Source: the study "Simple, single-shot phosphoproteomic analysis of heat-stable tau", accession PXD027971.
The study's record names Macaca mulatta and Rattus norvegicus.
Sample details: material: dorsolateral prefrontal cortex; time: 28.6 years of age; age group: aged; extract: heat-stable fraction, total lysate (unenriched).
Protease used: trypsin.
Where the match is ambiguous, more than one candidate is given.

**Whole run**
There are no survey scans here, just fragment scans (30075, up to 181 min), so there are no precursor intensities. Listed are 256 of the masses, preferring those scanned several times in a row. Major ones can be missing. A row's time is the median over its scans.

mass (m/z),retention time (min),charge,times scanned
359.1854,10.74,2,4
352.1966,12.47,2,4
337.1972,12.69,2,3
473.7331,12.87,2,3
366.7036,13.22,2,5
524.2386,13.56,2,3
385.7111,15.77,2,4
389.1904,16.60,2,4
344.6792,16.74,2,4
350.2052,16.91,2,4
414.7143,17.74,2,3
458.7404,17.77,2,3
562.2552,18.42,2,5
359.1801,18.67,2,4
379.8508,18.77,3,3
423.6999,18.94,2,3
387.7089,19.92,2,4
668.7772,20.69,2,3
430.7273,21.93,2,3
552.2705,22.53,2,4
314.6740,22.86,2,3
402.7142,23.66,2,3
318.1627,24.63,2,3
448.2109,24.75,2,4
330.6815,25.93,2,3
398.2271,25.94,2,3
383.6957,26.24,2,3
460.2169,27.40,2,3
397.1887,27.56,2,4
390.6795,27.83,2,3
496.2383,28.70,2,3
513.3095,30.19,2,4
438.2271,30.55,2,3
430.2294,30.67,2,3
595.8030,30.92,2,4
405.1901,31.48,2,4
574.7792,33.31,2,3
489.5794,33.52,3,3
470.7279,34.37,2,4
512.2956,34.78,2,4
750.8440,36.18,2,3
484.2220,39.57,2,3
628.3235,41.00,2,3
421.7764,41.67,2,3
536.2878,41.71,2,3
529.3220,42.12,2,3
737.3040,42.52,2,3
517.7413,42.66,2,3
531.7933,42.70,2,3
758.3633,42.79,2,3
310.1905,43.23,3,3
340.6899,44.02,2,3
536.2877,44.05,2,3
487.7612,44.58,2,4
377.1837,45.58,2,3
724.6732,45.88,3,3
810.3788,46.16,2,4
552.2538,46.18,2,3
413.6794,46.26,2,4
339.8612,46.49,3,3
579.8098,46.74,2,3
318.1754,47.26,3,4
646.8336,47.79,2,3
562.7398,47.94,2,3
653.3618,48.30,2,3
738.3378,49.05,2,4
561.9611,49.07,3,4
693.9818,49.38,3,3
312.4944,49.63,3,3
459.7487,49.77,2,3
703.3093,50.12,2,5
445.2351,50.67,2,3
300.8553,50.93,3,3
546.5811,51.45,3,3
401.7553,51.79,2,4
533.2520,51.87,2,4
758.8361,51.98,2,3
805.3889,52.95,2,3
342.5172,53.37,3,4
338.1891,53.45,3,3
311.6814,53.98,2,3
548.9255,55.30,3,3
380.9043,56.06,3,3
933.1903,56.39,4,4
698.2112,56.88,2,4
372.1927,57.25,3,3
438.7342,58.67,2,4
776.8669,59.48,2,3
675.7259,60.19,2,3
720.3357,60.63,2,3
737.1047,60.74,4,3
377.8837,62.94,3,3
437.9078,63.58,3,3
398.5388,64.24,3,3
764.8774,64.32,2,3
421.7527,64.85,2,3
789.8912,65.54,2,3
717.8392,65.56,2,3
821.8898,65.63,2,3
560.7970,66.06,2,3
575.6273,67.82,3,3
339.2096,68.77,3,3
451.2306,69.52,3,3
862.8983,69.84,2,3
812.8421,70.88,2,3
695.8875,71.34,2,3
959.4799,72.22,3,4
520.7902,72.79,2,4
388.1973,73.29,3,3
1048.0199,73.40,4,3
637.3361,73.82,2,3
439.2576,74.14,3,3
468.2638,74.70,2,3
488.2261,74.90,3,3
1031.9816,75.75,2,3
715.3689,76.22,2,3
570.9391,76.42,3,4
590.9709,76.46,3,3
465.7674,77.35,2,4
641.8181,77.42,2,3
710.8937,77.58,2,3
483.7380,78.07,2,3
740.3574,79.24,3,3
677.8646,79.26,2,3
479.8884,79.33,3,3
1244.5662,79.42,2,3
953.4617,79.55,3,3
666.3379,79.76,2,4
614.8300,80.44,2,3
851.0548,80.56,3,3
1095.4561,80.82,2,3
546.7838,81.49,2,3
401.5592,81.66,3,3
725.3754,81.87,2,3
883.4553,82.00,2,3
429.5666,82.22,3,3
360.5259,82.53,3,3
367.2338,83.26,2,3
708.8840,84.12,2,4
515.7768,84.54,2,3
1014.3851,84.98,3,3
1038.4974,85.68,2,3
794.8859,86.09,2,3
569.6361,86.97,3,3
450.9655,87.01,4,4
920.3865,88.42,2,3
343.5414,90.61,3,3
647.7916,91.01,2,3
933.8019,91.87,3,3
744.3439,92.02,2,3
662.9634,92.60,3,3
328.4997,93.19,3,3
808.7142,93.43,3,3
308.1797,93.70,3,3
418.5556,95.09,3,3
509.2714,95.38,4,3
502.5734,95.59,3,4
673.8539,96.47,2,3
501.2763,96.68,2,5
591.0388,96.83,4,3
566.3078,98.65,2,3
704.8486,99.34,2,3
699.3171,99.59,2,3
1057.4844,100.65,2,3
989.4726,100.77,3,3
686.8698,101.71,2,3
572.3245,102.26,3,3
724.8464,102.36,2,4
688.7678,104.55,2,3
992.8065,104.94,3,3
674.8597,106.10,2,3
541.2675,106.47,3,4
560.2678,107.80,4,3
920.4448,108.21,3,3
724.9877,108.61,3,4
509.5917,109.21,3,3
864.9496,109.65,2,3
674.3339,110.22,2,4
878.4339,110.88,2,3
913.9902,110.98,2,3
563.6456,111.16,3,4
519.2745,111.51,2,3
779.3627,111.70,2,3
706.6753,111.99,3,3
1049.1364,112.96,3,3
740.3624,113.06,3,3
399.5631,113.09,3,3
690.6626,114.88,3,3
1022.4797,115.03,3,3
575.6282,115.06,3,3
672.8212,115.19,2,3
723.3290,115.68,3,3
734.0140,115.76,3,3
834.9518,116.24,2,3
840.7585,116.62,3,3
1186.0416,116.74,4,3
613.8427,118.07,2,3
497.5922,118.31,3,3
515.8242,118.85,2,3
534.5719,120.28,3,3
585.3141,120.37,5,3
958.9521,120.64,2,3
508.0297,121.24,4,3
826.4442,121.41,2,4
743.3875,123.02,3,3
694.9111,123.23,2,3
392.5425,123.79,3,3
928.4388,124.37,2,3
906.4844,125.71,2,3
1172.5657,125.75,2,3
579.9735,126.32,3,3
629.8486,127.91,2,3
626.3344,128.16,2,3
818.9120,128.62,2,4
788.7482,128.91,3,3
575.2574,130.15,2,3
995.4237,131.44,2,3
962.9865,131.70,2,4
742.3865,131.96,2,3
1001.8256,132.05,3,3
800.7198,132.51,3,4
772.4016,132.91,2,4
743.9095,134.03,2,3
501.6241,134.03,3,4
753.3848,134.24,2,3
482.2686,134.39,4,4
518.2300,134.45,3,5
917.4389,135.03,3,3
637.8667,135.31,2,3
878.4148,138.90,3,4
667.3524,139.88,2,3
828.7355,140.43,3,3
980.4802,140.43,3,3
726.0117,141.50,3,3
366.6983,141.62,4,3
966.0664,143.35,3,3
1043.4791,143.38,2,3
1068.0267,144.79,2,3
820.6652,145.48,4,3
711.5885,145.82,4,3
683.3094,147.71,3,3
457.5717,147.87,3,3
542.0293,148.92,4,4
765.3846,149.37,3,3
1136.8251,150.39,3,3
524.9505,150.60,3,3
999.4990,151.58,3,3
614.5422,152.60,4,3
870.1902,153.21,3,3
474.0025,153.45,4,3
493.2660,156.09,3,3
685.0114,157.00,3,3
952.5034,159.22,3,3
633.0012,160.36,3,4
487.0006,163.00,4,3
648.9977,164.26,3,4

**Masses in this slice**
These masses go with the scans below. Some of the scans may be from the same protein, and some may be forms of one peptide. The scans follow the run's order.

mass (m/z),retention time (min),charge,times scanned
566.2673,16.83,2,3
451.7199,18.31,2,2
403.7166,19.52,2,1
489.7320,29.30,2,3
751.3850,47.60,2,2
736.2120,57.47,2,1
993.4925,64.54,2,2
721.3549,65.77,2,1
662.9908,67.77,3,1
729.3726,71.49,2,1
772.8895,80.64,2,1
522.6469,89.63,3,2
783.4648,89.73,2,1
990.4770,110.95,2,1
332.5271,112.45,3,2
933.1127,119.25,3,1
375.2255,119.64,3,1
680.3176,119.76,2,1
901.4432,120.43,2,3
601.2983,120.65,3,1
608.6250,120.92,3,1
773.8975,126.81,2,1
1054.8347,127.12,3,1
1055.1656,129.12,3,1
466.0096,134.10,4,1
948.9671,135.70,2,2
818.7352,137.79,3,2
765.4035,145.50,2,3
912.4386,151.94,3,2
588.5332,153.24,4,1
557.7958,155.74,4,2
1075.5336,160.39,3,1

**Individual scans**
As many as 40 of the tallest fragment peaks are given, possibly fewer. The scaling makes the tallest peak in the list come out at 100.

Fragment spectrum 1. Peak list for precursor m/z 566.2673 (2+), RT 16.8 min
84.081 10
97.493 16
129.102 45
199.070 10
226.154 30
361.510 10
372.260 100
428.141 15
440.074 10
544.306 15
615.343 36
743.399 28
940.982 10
Candidate peptides: {"ESGDGAAGDPKK": "90%"}
Source protein: PDGFA associated protein 1 (PDAP1, F7BKG0)
Fragment ions: imm. K-NH3 = 84.08, y(1)-H2O+ = 129.10, b(2)-H2O+ = 199.07, int. PK = 226.15, y(3)+ = 372.26, b(5)-H2O+ = 428.14, y(5)+ = 544.31, y(6)+ = 615.34, y(8)+ = 743.40

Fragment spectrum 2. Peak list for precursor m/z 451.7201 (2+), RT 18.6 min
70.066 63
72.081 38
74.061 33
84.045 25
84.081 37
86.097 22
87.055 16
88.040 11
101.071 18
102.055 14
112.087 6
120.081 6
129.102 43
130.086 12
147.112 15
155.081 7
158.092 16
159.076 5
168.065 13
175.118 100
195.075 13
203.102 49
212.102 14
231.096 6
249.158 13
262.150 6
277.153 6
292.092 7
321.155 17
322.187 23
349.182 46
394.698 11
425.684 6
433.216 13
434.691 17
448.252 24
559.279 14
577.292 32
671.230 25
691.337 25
Candidate peptides: {"NPNEVSSR": "99%"}
Source protein: Reticulon (EGK_06080, G7NCQ8)
Fragment ions: imm. P = 70.07, imm. V = 72.08, imm. E-H2O = 84.05, a(1)+ = 87.06, imm. E = 102.06, imm. R-NH3 = 112.09, y(1)-NH3+ = 158.09, y(1)+ = 175.12, b(2)-NH3+ = 195.08, b(2)+ = 212.10, y(2)+ = 262.15, y(3)+ = 349.18, y(7)++ = 394.70, y(4)+ = 448.25, y(5)-H2O+ = 559.28, y(5)+ = 577.29, y(6)+ = 691.34

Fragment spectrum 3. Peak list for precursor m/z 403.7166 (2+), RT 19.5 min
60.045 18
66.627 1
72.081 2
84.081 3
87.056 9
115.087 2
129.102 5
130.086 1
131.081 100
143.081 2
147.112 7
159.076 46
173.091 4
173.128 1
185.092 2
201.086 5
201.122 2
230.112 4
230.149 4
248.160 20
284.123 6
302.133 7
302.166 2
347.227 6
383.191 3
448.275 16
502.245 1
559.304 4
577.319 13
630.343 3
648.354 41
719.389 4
Candidate peptides: {"SAAETVTK": "99%"}
Source protein: 10 kDa heat shock protein, mitochondrial (EGK_03243, A0A8J8Y758)
Fragment ions: a(1)+ = 60.05, imm. V = 72.08, imm. K-NH3 = 84.08, int. AA-CO = 115.09, y(1)-H2O+ = 129.10, y(1)-NH3+ = 130.09, a(2)+ = 131.08, int. AA = 143.08, y(1)+ = 147.11, b(2)+ = 159.08, int. AE-CO = 173.09, int. TV-CO = 173.13, int. AE = 201.09, int. TV = 201.12, b(3)+ = 230.11, y(2)-H2O+ = 230.15, y(2)+ = 248.16, int. AET-H2O = 284.12, int. AET = 302.13, y(3)+ = 347.23, y(4)+ = 448.28, y(5)-H2O+ = 559.30, y(5)+ = 577.32, y(6)-H2O+ = 630.34, y(6)+ = 648.35, y(7)+ = 719.39

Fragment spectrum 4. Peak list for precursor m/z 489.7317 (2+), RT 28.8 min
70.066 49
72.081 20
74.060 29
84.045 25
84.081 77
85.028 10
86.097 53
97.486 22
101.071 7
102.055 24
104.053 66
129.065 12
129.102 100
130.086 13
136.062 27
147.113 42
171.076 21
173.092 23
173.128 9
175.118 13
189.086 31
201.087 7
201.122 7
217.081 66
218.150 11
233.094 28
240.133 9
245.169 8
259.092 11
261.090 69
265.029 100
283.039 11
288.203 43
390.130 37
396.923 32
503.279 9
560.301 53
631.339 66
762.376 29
Candidate peptides: {"TDMAGPSATK": "99%"}
Source protein: Carbonyl reductase (NADPH) (EGK_13265, A0A8J8XFZ1)
Fragment ions: imm. P = 70.07, a(1)+ = 74.06, imm. K-NH3 = 84.08, imm. M = 104.05, y(1)-H2O+ = 129.10, y(1)-NH3+ = 130.09, y(1)+ = 147.11, a(2)+ = 189.09, b(2)+ = 217.08, y(5)+ = 503.28, y(6)+ = 560.30, y(7)+ = 631.34, y(8)+ = 762.38

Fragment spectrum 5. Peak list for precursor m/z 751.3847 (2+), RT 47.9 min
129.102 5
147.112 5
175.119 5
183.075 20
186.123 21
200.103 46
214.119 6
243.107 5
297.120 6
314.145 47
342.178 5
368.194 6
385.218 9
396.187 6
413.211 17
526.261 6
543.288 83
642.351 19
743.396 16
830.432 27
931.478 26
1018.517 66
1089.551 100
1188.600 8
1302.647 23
Candidate peptides: {"AQNVASTSTVPSPSR": "99%"}
Source protein: AN1-type zinc finger protein 2B (ZFAND2B, F7B7Y4)
Fragment ions: y(1)+ = 175.12, b(2)-NH3+ = 183.08, int. NV-CO = 186.12, b(2)+ = 200.10, int. NV = 214.12, int. QN = 243.11, b(3)-NH3+ = 297.12, b(3)+ = 314.15, y(3)-NH3+ = 342.18, a(4)+ = 385.22, b(4)-NH3+ = 396.19, b(4)+ = 413.21, y(5)-NH3+ = 526.26, y(5)+ = 543.29, y(6)+ = 642.35, y(7)+ = 743.40, y(8)+ = 830.43, y(9)+ = 931.48, y(10)+ = 1018.52, y(11)+ = 1089.55, y(12)+ = 1188.60, y(13)+ = 1302.65

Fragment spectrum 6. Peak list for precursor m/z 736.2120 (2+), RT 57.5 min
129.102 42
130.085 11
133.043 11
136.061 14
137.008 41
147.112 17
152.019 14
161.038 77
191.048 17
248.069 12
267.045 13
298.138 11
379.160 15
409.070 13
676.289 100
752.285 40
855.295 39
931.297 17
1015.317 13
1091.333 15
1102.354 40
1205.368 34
Candidate peptides: unknown

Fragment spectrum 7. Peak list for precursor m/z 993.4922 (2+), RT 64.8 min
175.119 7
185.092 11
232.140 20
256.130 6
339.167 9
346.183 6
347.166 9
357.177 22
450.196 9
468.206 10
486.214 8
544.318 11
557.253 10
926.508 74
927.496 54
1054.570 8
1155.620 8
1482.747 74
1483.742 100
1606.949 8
Candidate peptides: {"ATTTEPETTQPEGVVVNGR": "90%"}
Source protein: Adducin 2 (ADD2, F7CGX1)
Fragment ions: y(1)+ = 175.12, y(2)+ = 232.14, b(3)-H2O+ = 256.13, y(3)+ = 346.18, b(4)-H2O+ = 357.18, b(5)-H2O+ = 486.21, y(5)+ = 544.32, int. PETTQ = 557.25, y(9)+ = 926.51, y(10)+ = 1054.57, y(11)+ = 1155.62, y(14)+ = 1482.75, y(14)+ isotope = 1483.74

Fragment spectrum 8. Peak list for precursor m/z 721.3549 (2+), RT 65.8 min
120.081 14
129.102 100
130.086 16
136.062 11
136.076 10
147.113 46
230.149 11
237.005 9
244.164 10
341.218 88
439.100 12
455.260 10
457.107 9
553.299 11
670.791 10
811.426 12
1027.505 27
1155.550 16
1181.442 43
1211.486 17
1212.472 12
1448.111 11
Candidate peptides: {"DGIGASENLENPPK with an M+1 precursor": "99%"}
Source protein: Protein transport protein sec16 (SEC16A, F7DM84)
Fragment ions: y(1)-H2O+ = 129.10, y(1)-NH3+ = 130.09, y(1)+ = 147.11, y(2)+ = 244.16, y(3)+ = 341.22, y(4)+ = 455.26, y(7)+ = 811.43, y(9)+ = 1027.51, y(11)+ = 1155.55

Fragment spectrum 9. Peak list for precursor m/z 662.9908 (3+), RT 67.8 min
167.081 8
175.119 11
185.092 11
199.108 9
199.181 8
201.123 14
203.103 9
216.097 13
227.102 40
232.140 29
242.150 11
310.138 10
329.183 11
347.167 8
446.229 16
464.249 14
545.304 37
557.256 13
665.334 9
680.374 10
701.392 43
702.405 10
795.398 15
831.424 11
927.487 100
Relative to scan 7, the neutral mass is about 0.98 Da heavier. The peaks in common include that scan's y(1)+ and y(2)+. Shifted by that mass: that scan's y(3)+ to 347.17, y(5)+ to 545.30, y(9)+ to 927.49.
Candidate peptides: {"ATTTEPETTQPEGVVVN[Deamidated]GR": "90%"}
Source protein: Adducin 2 (ADD2, F7CGX1)
Fragment ions: y(1)+ = 175.12, int. TT-H2O = 185.09, int. EP-CO = 199.11, int. TT = 203.10, int. EP = 227.10, y(2)+ = 232.14, y(3)+ = 347.17, y(9)++ = 464.25, y(5)+ = 545.30, int. PETTQ = 557.26, y(7)+ = 701.39, y(9)+ = 927.49

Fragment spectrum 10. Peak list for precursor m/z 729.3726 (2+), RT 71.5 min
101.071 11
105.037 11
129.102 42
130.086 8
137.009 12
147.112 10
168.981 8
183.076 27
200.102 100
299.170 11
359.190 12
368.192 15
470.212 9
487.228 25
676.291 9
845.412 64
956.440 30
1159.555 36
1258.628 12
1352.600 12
Candidate peptides: {"AQVSVQPNFQPDK": "90%"}
Source protein: Prostaglandin-H2 D-isomerase (PTGDS, F7EEW0)
Fragment ions: imm. Q = 101.07, y(1)-H2O+ = 129.10, y(1)-NH3+ = 130.09, y(1)+ = 147.11, b(2)-NH3+ = 183.08, b(2)+ = 200.10, b(3)+ = 299.17, y(3)+ = 359.19, b(4)-H2O+ = 368.19, int. QPNF = 487.23, y(7)+ = 845.41, y(8)-NH3+ = 956.44, y(10)+ = 1159.56, y(11)+ = 1258.63

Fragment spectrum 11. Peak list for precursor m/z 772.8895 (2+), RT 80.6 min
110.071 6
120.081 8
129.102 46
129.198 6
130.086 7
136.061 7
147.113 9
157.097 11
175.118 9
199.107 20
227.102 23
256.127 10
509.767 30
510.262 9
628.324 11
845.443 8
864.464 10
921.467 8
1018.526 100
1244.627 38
Candidate peptides: {"GVGSPEPGPTASYLGR": "90%"}
Source protein: Palmitoyltransferase (ZDHHC5, G7ND99)
Fragment ions: a(2)+ = 129.10, b(2)+ = 157.10, y(1)+ = 175.12, int. PT = 199.11, int. PE = 227.10, int. GPT = 256.13, y(10)++ = 509.77, y(8)+ = 864.46, y(9)+ = 921.47, y(10)+ = 1018.53, y(12)+ = 1244.63

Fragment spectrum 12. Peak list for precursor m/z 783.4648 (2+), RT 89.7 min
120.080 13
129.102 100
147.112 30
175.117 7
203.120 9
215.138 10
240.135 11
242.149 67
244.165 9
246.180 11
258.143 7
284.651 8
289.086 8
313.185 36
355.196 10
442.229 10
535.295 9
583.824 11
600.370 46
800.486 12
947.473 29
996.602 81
Candidate peptides: {"IQAEKPVSIPSAVVK": "99%"}
Source protein: Reticulon (EGK_06080, G7NCQ8)
Fragment ions: y(1)-H2O+ = 129.10, y(1)+ = 147.11, int. EK-H2O = 240.14, b(2)+ = 242.15, y(2)+ = 246.18, int. EK = 258.14, b(3)+ = 313.19, int. EKP = 355.20, b(4)+ = 442.23, y(6)+ = 600.37, y(8)+ = 800.49, y(10)+ = 996.60

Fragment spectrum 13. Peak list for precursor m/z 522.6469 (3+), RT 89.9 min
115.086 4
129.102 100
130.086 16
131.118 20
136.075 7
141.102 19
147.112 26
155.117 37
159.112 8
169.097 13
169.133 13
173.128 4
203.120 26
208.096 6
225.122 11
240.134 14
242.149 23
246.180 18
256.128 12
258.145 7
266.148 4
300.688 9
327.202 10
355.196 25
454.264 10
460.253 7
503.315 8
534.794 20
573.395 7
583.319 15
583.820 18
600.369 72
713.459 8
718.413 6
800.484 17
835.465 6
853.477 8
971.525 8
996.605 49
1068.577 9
Same neutral mass as scan 12, in a different charge state and at about the same time. Recurring here: scan 12's b(2)+, y(1)+, y(2)+, y(6)+, y(8)+ and y(10)+.
Candidate peptides: {"IQAEKPVSIPSAVVK": "99%"}
Source protein: Reticulon (EGK_06080, G7NCQ8)
Fragment ions: y(1)-H2O+ = 129.10, y(1)-NH3+ = 130.09, y(1)+ = 147.11, y(3)++ = 173.13, b(2)-NH3+ = 225.12, int. EK-H2O = 240.13, b(2)+ = 242.15, y(2)+ = 246.18, int. PSA = 256.13, int. EK = 258.15, y(6)++ = 300.69, int. EKP = 355.20, int. EKPV = 454.26, y(5)+ = 503.32, y(6)+ = 600.37, y(7)+ = 713.46, y(14)-NH3++ = 718.41, y(8)+ = 800.48, b(8)-H2O+ = 835.47, b(8)+ = 853.48, y(10)+ = 996.61

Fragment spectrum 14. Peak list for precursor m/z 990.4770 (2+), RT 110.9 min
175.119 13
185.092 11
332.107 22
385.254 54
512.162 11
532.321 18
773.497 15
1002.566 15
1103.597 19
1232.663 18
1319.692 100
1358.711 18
Candidate peptides: {"ESSEDISETNDKLFPLR": "90%"}
Source protein: Reticulon (EGK_06080, G7NCQ8)
Fragment ions: y(1)+ = 175.12, int. SED = 332.11, y(3)+ = 385.25, y(4)+ = 532.32, y(6)+ = 773.50, y(8)+ = 1002.57, y(10)+ = 1232.66, y(11)+ = 1319.69

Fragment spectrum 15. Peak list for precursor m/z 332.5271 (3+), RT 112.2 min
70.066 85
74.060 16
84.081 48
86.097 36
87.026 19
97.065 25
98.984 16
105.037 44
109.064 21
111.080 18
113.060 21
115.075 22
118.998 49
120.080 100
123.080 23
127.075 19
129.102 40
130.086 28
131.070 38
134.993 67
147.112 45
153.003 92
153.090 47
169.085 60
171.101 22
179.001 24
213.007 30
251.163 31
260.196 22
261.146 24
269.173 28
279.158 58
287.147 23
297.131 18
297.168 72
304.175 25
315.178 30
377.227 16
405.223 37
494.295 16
Candidate peptides: {"FRTPSFLK": "99%"}
Source protein: Adducin 2 (ADD2, F7CGX1) (or a close relative)
Fragment ions: imm. P = 70.07, y(1)++ = 74.06, imm. K-NH3 = 84.08, imm. L/I = 86.10, imm. F = 120.08, y(1)-H2O+ = 129.10, y(1)-NH3+ = 130.09, y(1)+ = 147.11, y(2)+ = 260.20, b(2)-NH3+ = 287.15, b(2)+ = 304.18, a(3)+ = 377.23, b(3)+ = 405.22, y(4)+ = 494.30

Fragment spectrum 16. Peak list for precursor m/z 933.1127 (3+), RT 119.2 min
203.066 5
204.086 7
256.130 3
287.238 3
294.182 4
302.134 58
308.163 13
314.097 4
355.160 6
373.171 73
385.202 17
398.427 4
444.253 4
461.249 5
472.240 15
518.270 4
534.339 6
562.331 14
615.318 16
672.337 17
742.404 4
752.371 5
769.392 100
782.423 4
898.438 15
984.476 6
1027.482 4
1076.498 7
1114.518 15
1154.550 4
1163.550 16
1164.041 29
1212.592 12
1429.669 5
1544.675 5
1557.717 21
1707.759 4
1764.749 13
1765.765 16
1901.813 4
Candidate peptides: {"SDVAVPLTLHGYSDLDSEEPGPGGAASR": "99%"}
Source protein: MAP6 domain-containing protein 1 (MAP6D1, H9FZZ6)
Fragment ions: b(2)+ = 203.07, b(3)+ = 302.13, y(7)++ = 308.16, b(4)-H2O+ = 355.16, b(4)+ = 373.17, y(9)++ = 385.20, y(5)+ = 461.25, b(5)+ = 472.24, y(6)+ = 518.27, int. PLTLH = 562.33, y(7)+ = 615.32, y(8)+ = 672.34, y(9)-NH3+ = 752.37, y(9)+ = 769.39, y(10)+ = 898.44, y(11)+ = 1027.48, y(12)+ = 1114.52, y(23)-H2O++ = 1154.55, y(23)++ = 1163.55, y(16)+ = 1544.68, y(17)+ = 1707.76, y(18)+ = 1764.75, y(18)+ isotope = 1765.77, y(19)+ = 1901.81

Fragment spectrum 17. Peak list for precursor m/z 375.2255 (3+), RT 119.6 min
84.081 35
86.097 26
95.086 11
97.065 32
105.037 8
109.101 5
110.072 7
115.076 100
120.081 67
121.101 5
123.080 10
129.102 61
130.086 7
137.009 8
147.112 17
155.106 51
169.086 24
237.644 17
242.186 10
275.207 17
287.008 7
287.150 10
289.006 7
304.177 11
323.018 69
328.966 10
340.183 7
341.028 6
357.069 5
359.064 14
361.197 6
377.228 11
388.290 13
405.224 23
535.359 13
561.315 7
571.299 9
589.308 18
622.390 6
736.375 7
Against scan 15, the neutral mass is about 128.10 Da heavier. The peaks in common include scan 15's b(2)+, b(3)+ and y(1)+. Moved by the same mass: scan 15's y(2)+ to 388.29 (y(3)+ here), y(4)+ to 622.39 (y(5)+ here).
Candidate peptides: {"FRTPSFLKK": "99%"}
Source protein: Adducin 2 (ADD2, F7CGX1) (or a close relative)
Fragment ions: imm. K-NH3 = 84.08, imm. L/I = 86.10, imm. F = 120.08, y(1)-H2O+ = 129.10, y(1)-NH3+ = 130.09, y(1)+ = 147.11, y(2)+ = 275.21, b(2)-NH3+ = 287.15, b(2)+ = 304.18, a(3)+ = 377.23, y(3)+ = 388.29, b(3)+ = 405.22, y(4)+ = 535.36, a(5)+ = 561.32, b(5)-H2O+ = 571.30, b(5)+ = 589.31, y(5)+ = 622.39, b(6)+ = 736.38

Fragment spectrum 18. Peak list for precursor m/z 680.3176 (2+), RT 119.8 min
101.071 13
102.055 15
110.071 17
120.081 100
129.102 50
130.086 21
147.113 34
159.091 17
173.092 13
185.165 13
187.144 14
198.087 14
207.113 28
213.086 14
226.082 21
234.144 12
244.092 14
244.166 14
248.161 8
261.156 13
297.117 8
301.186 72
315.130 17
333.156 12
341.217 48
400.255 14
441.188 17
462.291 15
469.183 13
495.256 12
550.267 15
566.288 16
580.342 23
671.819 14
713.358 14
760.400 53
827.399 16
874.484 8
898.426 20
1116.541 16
Candidate peptides: {"QDAFANFANFSK": "99%"}
Source protein: Clathrin interactor 1 (CLINT1, A0A5F7ZXS0)
Fragment ions: a(1)+ = 101.07, imm. F = 120.08, y(1)-H2O+ = 129.10, y(1)-NH3+ = 130.09, y(1)+ = 147.11, b(2)-H2O+ = 226.08, y(2)+ = 234.14, b(2)+ = 244.09, b(3)-H2O+ = 297.12, b(3)+ = 315.13, int. FAN = 333.16, y(4)+ = 495.26, y(10)-NH3++ = 550.27, y(5)+ = 566.29, y(6)+ = 713.36, y(7)+ = 827.40, y(8)+ = 898.43, y(10)+ = 1116.54

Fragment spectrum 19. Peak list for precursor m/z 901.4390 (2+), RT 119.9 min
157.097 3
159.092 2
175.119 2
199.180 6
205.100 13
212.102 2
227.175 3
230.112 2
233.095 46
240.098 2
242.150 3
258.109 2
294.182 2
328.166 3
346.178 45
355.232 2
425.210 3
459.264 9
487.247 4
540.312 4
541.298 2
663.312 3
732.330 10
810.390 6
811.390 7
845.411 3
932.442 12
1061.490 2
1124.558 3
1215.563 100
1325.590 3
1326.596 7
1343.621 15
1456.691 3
Candidate peptides: {"TMLLQPGESLGSYSYR": "99%"}
Source protein: Prostaglandin-H2 D-isomerase (PTGDS, F7EEW0)
Fragment ions: y(1)+ = 175.12, int. LL-CO = 199.18, a(2)+ = 205.10, int. LL = 227.18, b(2)+ = 233.10, int. LQ = 242.15, b(3)-H2O+ = 328.17, b(3)+ = 346.18, int. LLQ = 355.23, y(3)+ = 425.21, b(4)+ = 459.26, y(12)-H2O++ = 663.31, y(6)+ = 732.33, y(7)+ = 845.41, y(8)+ = 932.44, y(9)+ = 1061.49, y(11)+ = 1215.56, y(12)-NH3+ = 1326.60, y(12)+ = 1343.62, y(13)+ = 1456.69

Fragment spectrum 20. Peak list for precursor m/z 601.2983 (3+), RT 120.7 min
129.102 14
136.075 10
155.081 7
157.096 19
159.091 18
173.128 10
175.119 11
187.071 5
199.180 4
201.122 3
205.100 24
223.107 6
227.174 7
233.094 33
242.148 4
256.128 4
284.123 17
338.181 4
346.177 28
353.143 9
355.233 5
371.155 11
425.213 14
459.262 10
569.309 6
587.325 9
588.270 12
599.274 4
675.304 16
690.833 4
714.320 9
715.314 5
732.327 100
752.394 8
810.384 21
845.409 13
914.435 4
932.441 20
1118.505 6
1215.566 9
Same neutral mass as scan 19, in a different charge state. Shared peaks include that scan's b(3)+, b(4)+, y(1)+, y(3)+, y(6)+, y(7)+, y(8)+ and y(11)+.
Candidate peptides: {"TMLLQPGESLGSYSYR": "99%"}
Source protein: Prostaglandin-H2 D-isomerase (PTGDS, F7EEW0)
Fragment ions: imm. Y = 136.08, int. PG = 155.08, int. SL-CO = 173.13, y(1)+ = 175.12, int. GE = 187.07, int. LL-CO = 199.18, int. SL = 201.12, a(2)+ = 205.10, int. LL = 227.17, b(2)+ = 233.09, int. LQ = 242.15, int. PGE = 284.12, y(2)+ = 338.18, b(3)+ = 346.18, int. LLQ = 355.23, int. PGES = 371.16, y(3)+ = 425.21, b(4)+ = 459.26, b(5)-H2O+ = 569.31, b(5)+ = 587.33, y(4)+ = 588.27, y(11)-H2O++ = 599.27, y(5)+ = 675.30, y(6)-H2O+ = 714.32, y(6)+ = 732.33, y(7)+ = 845.41, y(8)-H2O+ = 914.44, y(8)+ = 932.44, y(10)+ = 1118.51, y(11)+ = 1215.57

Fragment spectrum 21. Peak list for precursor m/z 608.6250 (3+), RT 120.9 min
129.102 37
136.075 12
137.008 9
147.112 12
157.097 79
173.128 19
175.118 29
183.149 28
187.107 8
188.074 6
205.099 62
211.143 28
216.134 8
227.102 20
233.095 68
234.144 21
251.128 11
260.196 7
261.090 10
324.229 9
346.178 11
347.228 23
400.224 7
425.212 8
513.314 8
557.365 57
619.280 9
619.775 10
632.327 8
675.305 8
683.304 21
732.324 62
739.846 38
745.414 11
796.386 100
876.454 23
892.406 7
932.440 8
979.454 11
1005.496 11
Compared with scan 20, this peptide measures about 21.98 Da heavier. The peaks in common include scan 20's b(2)+, b(3)+, y(1)+, y(3)+, y(5)+, y(6)+ and y(8)+.
Candidate peptides: {"TMLLQPGESLGSYSYR with a sodium ion in place of a proton (+21.982 Da); the site is not settled": "90%"}
Source protein: Prostaglandin-H2 D-isomerase (PTGDS, F7EEW0)
Fragment ions: imm. Y = 136.08, y(1)+ = 175.12, a(2)+ = 205.10, b(2)+ = 233.10, b(3)+ = 346.18, y(3)+ = 425.21, y(11)++ = 619.28, y(5)+ = 675.31, y(12)++ = 683.30, y(6)+ = 732.32, y(13)++ = 739.85, y(14)++ = 796.39, b(8)+ = 892.41, y(8)+ = 932.44, b(9)+ = 979.45

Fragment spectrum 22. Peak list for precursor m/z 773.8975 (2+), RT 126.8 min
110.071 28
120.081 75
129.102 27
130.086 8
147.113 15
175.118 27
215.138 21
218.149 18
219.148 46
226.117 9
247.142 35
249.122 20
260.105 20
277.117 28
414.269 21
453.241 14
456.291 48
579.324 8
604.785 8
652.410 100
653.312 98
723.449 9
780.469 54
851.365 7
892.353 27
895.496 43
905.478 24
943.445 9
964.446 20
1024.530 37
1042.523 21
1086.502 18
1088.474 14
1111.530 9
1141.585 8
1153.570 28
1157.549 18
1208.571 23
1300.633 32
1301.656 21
Candidate peptides: {"FVFEEDGAPVPALR": "99%"}
Source protein: Adducin 2 (ADD2, F7CGX1)
Fragment ions: imm. F = 120.08, y(1)+ = 175.12, a(2)+ = 219.15, int. GAP = 226.12, b(2)+ = 247.14, int. FE-CO = 249.12, int. FE = 277.12, y(4)+ = 456.29, y(6)+ = 652.41, y(7)+ = 723.45, y(8)+ = 780.47, y(9)+ = 895.50, y(10)+ = 1024.53, y(11)+ = 1153.57, y(12)+ = 1300.63

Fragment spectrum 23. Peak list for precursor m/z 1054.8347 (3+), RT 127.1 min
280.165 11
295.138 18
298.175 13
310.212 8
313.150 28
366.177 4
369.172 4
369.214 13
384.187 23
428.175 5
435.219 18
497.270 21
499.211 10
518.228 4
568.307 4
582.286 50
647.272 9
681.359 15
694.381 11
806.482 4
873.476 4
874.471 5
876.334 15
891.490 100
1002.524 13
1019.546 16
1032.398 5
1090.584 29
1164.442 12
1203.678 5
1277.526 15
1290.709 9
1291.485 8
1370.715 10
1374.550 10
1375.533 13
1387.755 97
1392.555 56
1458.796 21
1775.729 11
Candidate peptides: {"TPSTMENDSSNLDPSQAPSLAQPLVFSNSK": "99%"}
Source protein: UBA domain-containing protein (EGK_01352, G7MDT8)
Fragment ions: int. PSL-H2O = 280.17, int. PSQ-H2O = 295.14, int. PSL = 298.18, int. PLV = 310.21, int. PSQ = 313.15, b(4)-H2O+ = 369.17, int. APSL = 369.21, int. PSQA = 384.19, int. DPSQ = 428.18, y(4)+ = 435.22, int. PSLAQ = 497.27, b(5)+ = 518.23, y(5)+ = 582.29, b(6)+ = 647.27, y(6)+ = 681.36, y(13)++ = 694.38, y(8)-H2O+ = 873.48, y(8)-NH3+ = 874.47, b(8)+ = 876.33, y(8)+ = 891.49, y(9)-NH3+ = 1002.52, y(9)+ = 1019.55, b(10)-H2O+ = 1032.40, y(10)+ = 1090.58, b(11)+ = 1164.44, y(11)+ = 1203.68, b(12)+ = 1277.53, y(12)+ = 1290.71, y(13)-NH3+ = 1370.72, b(13)-H2O+ = 1374.55, b(13)-NH3+ = 1375.53, y(13)+ = 1387.76, b(13)+ = 1392.56, y(14)+ = 1458.80, b(17)+ = 1775.73

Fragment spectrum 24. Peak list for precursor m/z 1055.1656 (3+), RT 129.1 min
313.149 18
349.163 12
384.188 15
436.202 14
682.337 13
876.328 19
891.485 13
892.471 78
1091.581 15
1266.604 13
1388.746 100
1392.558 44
Compared with scan 23, the neutral mass is about 0.99 Da heavier. The peaks in common include that scan's b(8)+ and b(13)+. Moved by the same mass: that scan's y(4)+ to 436.20, y(6)+ to 682.34, y(8)+ to 892.47, y(10)+ to 1091.58, y(13)+ to 1388.75.
Candidate peptides: {"TPSTMENDSSNLDPSQAPSLAQPLVFSN[Deamidated]SK": "55%"}
Source protein: UBA domain-containing protein (EGK_01352, G7MDT8), if the peptide is right
Fragment ions: int. PSQ = 313.15, int. PSQA = 384.19, y(4)+ = 436.20, y(6)+ = 682.34, b(8)+ = 876.33, y(8)+ = 892.47, y(10)+ = 1091.58, y(13)+ = 1388.75, b(13)+ = 1392.56

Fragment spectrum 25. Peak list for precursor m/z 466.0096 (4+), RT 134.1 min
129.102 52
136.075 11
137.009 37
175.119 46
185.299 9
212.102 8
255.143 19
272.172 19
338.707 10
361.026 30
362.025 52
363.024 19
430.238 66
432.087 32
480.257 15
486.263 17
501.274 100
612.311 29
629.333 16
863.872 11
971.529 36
Candidate peptides: {"KKFTPNPSAIFQASAPR with an M+1 precursor": "90%"}
Source protein: MAP6 domain-containing protein 1 (MAP6D1, H9FZZ6)
Fragment ions: b(2)++ = 129.10, y(1)+ = 175.12, int. PN = 212.10, y(2)-NH3+ = 255.14, y(2)+ = 272.17, y(4)+ = 430.24, b(9)++ = 486.26, y(5)+ = 501.27, y(6)-NH3+ = 612.31, y(6)+ = 629.33, b(9)+ = 971.53

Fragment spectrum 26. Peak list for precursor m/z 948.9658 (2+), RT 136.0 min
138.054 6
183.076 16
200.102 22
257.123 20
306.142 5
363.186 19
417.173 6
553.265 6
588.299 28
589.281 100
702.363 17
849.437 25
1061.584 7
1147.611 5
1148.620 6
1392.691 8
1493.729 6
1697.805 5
Candidate peptides: {"AQGFTEDSIVFLPQ[Deamidated]TDK": "95%"}
Source protein: Prostaglandin-H2 D-isomerase (PTGDS, F7EEW0)
Fragment ions: b(2)-NH3+ = 183.08, b(2)+ = 200.10, b(3)+ = 257.12, int. GFT = 306.14, y(3)+ = 363.19, y(5)+ = 589.28, y(6)+ = 702.36, y(7)+ = 849.44, y(9)+ = 1061.58, y(10)+ = 1148.62, y(12)+ = 1392.69, y(13)+ = 1493.73, y(15)+ = 1697.81

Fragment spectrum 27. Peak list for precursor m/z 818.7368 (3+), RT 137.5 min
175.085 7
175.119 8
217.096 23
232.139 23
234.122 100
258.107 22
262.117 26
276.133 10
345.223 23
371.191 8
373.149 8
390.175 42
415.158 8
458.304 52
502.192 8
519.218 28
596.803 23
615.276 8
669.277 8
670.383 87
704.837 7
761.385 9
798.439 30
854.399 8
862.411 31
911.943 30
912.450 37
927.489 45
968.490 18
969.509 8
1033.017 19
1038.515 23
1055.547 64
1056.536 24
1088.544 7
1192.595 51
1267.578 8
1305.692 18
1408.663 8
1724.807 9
Candidate peptides: {"NFQELVSDSELHQEQPDILGR": "99%"}
Source protein: Reticulon (EGK_06080, G7NCQ8)
Fragment ions: y(1)+ = 175.12, y(2)+ = 232.14, a(2)+ = 234.12, int. QE = 258.11, b(2)+ = 262.12, int. FQ = 276.13, y(3)+ = 345.22, int. QEL = 371.19, b(3)-NH3+ = 373.15, b(3)+ = 390.18, y(4)+ = 458.30, b(4)-NH3+ = 502.19, b(4)+ = 519.22, y(10)++ = 596.80, b(5)-NH3+ = 615.28, y(6)+ = 670.38, y(13)++ = 761.39, y(7)+ = 798.44, y(15)++ = 862.41, y(16)++ = 911.94, y(16)++ isotope = 912.45, y(8)+ = 927.49, y(17)++ = 968.49, y(18)++ = 1033.02, y(9)-NH3+ = 1038.52, y(9)+ = 1055.55, y(10)+ = 1192.60, y(11)+ = 1305.69

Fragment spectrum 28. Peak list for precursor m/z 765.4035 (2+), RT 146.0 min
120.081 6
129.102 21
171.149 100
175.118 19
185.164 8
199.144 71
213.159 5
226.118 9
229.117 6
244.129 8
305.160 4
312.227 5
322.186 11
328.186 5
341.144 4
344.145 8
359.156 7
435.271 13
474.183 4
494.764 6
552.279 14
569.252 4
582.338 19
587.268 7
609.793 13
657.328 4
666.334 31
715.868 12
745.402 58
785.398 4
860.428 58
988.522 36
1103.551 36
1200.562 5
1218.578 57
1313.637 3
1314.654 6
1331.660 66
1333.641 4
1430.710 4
Candidate peptides: {"VVLDDKDYFLFR": "99%"}
Source protein: 10 kDa heat shock protein, mitochondrial (EGK_03243, A0A8J8Y758)
Fragment ions: imm. F = 120.08, a(2)+ = 171.15, y(1)+ = 175.12, int. VL-CO = 185.16, b(2)+ = 199.14, int. VL = 213.16, int. LD = 229.12, int. DK = 244.13, y(2)-NH3+ = 305.16, b(3)+ = 312.23, y(2)+ = 322.19, int. VLD = 328.19, int. LDD = 344.15, int. DDK = 359.16, y(3)+ = 435.27, int. DDKD = 474.18, y(7)++ = 494.76, y(8)++ = 552.28, y(4)+ = 582.34, y(9)++ = 609.79, y(10)-H2O++ = 657.33, y(10)++ = 666.33, y(11)++ = 715.87, y(5)+ = 745.40, b(7)+ = 785.40, y(6)+ = 860.43, y(7)+ = 988.52, y(8)+ = 1103.55, y(9)-H2O+ = 1200.56, y(9)+ = 1218.58, y(10)+ = 1331.66

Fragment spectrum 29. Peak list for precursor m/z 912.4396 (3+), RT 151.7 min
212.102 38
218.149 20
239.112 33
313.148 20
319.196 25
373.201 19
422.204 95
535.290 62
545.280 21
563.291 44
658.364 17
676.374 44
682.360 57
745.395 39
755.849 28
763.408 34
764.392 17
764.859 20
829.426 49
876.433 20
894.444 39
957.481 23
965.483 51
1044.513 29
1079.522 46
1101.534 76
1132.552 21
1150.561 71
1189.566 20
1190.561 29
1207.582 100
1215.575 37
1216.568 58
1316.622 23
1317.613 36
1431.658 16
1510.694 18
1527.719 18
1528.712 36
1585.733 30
Candidate peptides: no reliable match

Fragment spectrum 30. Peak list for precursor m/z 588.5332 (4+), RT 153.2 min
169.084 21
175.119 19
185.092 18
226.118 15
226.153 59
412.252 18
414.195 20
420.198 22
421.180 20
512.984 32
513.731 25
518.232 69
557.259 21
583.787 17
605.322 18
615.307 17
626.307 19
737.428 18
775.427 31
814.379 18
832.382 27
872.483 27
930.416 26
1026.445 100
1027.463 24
Candidate peptides: {"GLPPAHDPWEPKPDWAHMGGR": "90%"}
Source protein: Na(+)/H(+) exchange regulatory cofactor NHE-RF (SLC9A3R2, I0FWG8)
Fragment ions: y(1)+ = 175.12, y(4)+ = 420.20, int. PAHD = 421.18, y(9)++ = 513.73, int. PPAHD = 518.23, y(5)+ = 557.26, y(11)++ = 626.31, y(7)+ = 814.38, y(14)++ = 832.38, y(9)+ = 1026.45

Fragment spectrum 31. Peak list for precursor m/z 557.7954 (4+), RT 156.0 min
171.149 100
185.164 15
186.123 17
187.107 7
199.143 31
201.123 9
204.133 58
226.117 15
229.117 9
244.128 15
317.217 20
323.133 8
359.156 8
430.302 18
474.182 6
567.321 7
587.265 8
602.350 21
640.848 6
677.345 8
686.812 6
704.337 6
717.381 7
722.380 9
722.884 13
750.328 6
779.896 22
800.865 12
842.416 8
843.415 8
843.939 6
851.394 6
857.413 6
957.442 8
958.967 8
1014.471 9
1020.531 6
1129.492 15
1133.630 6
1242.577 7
Compared with scan 28, the neutral mass is about 698.36 Da heavier. Shared peaks include that scan's b(2)+. Shifted by that mass, divided by the ion's charge: scan 28's y(2)+ to 1020.53 (y(9)+ here), y(3)+ to 1133.63 (y(10)+ here), y(7)++ to 843.94 (y(14)++ here), y(9)++ to 958.97 (y(16)++ here).
Candidate peptides: {"VVLDDKDYFLFRDGDILGK": "99%"}
Source protein: 10 kDa heat shock protein, mitochondrial (EGK_03243, A0A8J8Y758)
Fragment ions: a(2)+ = 171.15, y(2)-H2O+ = 186.12, y(2)-NH3+ = 187.11, b(2)+ = 199.14, int. LD-CO = 201.12, y(2)+ = 204.13, int. LD = 229.12, int. DK = 244.13, y(3)+ = 317.22, int. DDK = 359.16, y(4)+ = 430.30, int. DDKD = 474.18, y(10)++ = 567.32, y(6)+ = 602.35, y(11)++ = 640.85, y(17)+++ = 677.35, y(7)+ = 717.38, y(12)++ = 722.38, y(12)++ isotope = 722.88, y(13)++ = 779.90, b(14)++ = 842.42, y(14)++ = 843.94, y(16)++ = 958.97, y(9)+ = 1020.53, y(10)+ = 1133.63

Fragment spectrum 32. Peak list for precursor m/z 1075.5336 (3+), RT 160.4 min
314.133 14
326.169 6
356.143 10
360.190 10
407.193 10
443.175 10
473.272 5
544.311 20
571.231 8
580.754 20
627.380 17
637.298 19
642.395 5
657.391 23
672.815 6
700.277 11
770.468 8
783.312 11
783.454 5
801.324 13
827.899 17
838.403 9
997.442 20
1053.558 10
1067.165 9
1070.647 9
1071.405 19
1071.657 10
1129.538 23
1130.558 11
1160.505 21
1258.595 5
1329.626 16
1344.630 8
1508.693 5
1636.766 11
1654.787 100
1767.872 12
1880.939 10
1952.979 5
Candidate peptides: {"SPEEGAETPVYLALLPLDAEGPHGQFVMEK": "95%"}
Source protein: Carbonyl reductase (NADPH) (EGK_13265, A0A8J8XFZ1)
Fragment ions: b(3)+ = 314.13, int. PLD = 326.17, int. PEE = 356.14, int. PVY = 360.19, y(3)+ = 407.19, b(4)+ = 443.18, int. PVYL = 473.27, int. PVYLA = 544.31, b(6)+ = 571.23, int. PVYLAL = 657.39, b(7)+ = 700.28, b(8)-H2O+ = 783.31, b(8)+ = 801.32, y(15)++ = 827.90, y(7)+ = 838.40, b(10)+ = 997.44, y(10)+ = 1129.54, b(11)+ = 1160.51, y(11)+ = 1258.60, y(12)+ = 1329.63, b(13)+ = 1344.63, y(15)-H2O+ = 1636.77, y(15)+ = 1654.79, y(16)+ = 1767.87, y(17)+ = 1880.94

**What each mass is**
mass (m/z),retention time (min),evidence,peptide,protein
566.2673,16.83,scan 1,ESGDGAAGDPKK,PDAP1
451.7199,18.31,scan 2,NPNEVSSR,Reticulon (G7NCQ8)
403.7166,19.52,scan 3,SAAETVTK,"10 kDa heat shock protein, mitochondrial (A0A8J8Y758)"
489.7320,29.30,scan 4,TDMAGPSATK,Carbonyl reductase (NADPH) (A0A8J8XFZ1)
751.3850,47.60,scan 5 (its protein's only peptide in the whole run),AQNVASTSTVPSPSR,ZFAND2B (rests on one peptide)
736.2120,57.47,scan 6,no label,-
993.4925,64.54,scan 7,ATTTEPETTQPEGVVVNGR,ADD2
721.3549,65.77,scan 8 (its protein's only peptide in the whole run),DGIGASENLENPPK with an M+1 precursor,SEC16A (rests on one peptide)
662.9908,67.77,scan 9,ATTTEPETTQPEGVVVN[Deamidated]GR,ADD2
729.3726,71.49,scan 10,AQVSVQPNFQPDK,PTGDS
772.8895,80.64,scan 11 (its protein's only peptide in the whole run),GVGSPEPGPTASYLGR,ZDHHC5 (rests on one peptide)
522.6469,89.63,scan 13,IQAEKPVSIPSAVVK,Reticulon (G7NCQ8)
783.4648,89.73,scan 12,IQAEKPVSIPSAVVK,Reticulon (G7NCQ8)
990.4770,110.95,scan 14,ESSEDISETNDKLFPLR,Reticulon (G7NCQ8)
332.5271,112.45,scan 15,FRTPSFLK,ADD2 (or a close relative)
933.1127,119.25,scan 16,SDVAVPLTLHGYSDLDSEEPGPGGAASR,MAP6D1
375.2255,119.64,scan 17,FRTPSFLKK,ADD2 (or a close relative)
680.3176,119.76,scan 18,QDAFANFANFSK,CLINT1
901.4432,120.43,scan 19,TMLLQPGESLGSYSYR,PTGDS
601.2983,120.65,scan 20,TMLLQPGESLGSYSYR,PTGDS
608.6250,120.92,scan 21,"TMLLQPGESLGSYSYR, carrying a sodium ion in place of a proton (+21.982 Da) at an undetermined site",PTGDS
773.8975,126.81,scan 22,FVFEEDGAPVPALR,ADD2
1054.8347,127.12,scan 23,TPSTMENDSSNLDPSQAPSLAQPLVFSNSK,UBA domain-containing protein (G7MDT8)
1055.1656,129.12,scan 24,TPSTMENDSSNLDPSQAPSLAQPLVFSN[Deamidated]SK (uncertain),"UBA domain-containing protein (G7MDT8), if the peptide is right"
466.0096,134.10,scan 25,KKFTPNPSAIFQASAPR with an M+1 precursor,MAP6D1
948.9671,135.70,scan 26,AQGFTEDSIVFLPQ[Deamidated]TDK,PTGDS
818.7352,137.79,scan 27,NFQELVSDSELHQEQPDILGR,Reticulon (G7NCQ8)
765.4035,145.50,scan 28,VVLDDKDYFLFR,"10 kDa heat shock protein, mitochondrial (A0A8J8Y758)"
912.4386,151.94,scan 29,no label,-
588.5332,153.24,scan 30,GLPPAHDPWEPKPDWAHMGGR,SLC9A3R2
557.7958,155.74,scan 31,VVLDDKDYFLFRDGDILGK,"10 kDa heat shock protein, mitochondrial (A0A8J8Y758)"
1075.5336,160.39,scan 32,SPEEGAETPVYLALLPLDAEGPHGQFVMEK,Carbonyl reductase (NADPH) (A0A8J8XFZ1)

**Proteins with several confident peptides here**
- Scans 2, 12, 13, 14 and 27: 4 peptides of Reticulon (EGK_06080, G7NCQ8). These scans cover residues 186-193, 282-298, 519-533 and 554-574 of its 1030 residues.
- Scans 3, 28 and 31: 3 peptides of 10 kDa heat shock protein, mitochondrial (EGK_03243, A0A8J8Y758). These scans cover residues 21-28 and 81-99 of its 102 residues.
- Scans 4 and 32: 2 peptides of Carbonyl reductase (NADPH) (EGK_13265, A0A8J8XFZ1). These scans cover residues 233-272 of its 277 residues.
- Scans 7, 9, 15, 17 and 22: 4 peptides of Adducin 2 (ADD2, F7CGX1). These scans cover residues 407-420, 634-652 and 709-717 of its 726 residues. 2 of the peptides could also come from a close relative.
- Scans 10, 19, 20, 21 and 26: 3 peptides of Prostaglandin-H2 D-isomerase (PTGDS, F7EEW0). These scans cover residues 26-38, 93-108 and 169-185 of its 190 residues.
- Scans 16 and 25: 2 peptides of MAP6 domain-containing protein 1 (MAP6D1, H9FZZ6). These scans cover residues 22-49 and 179-195 of its 199 residues.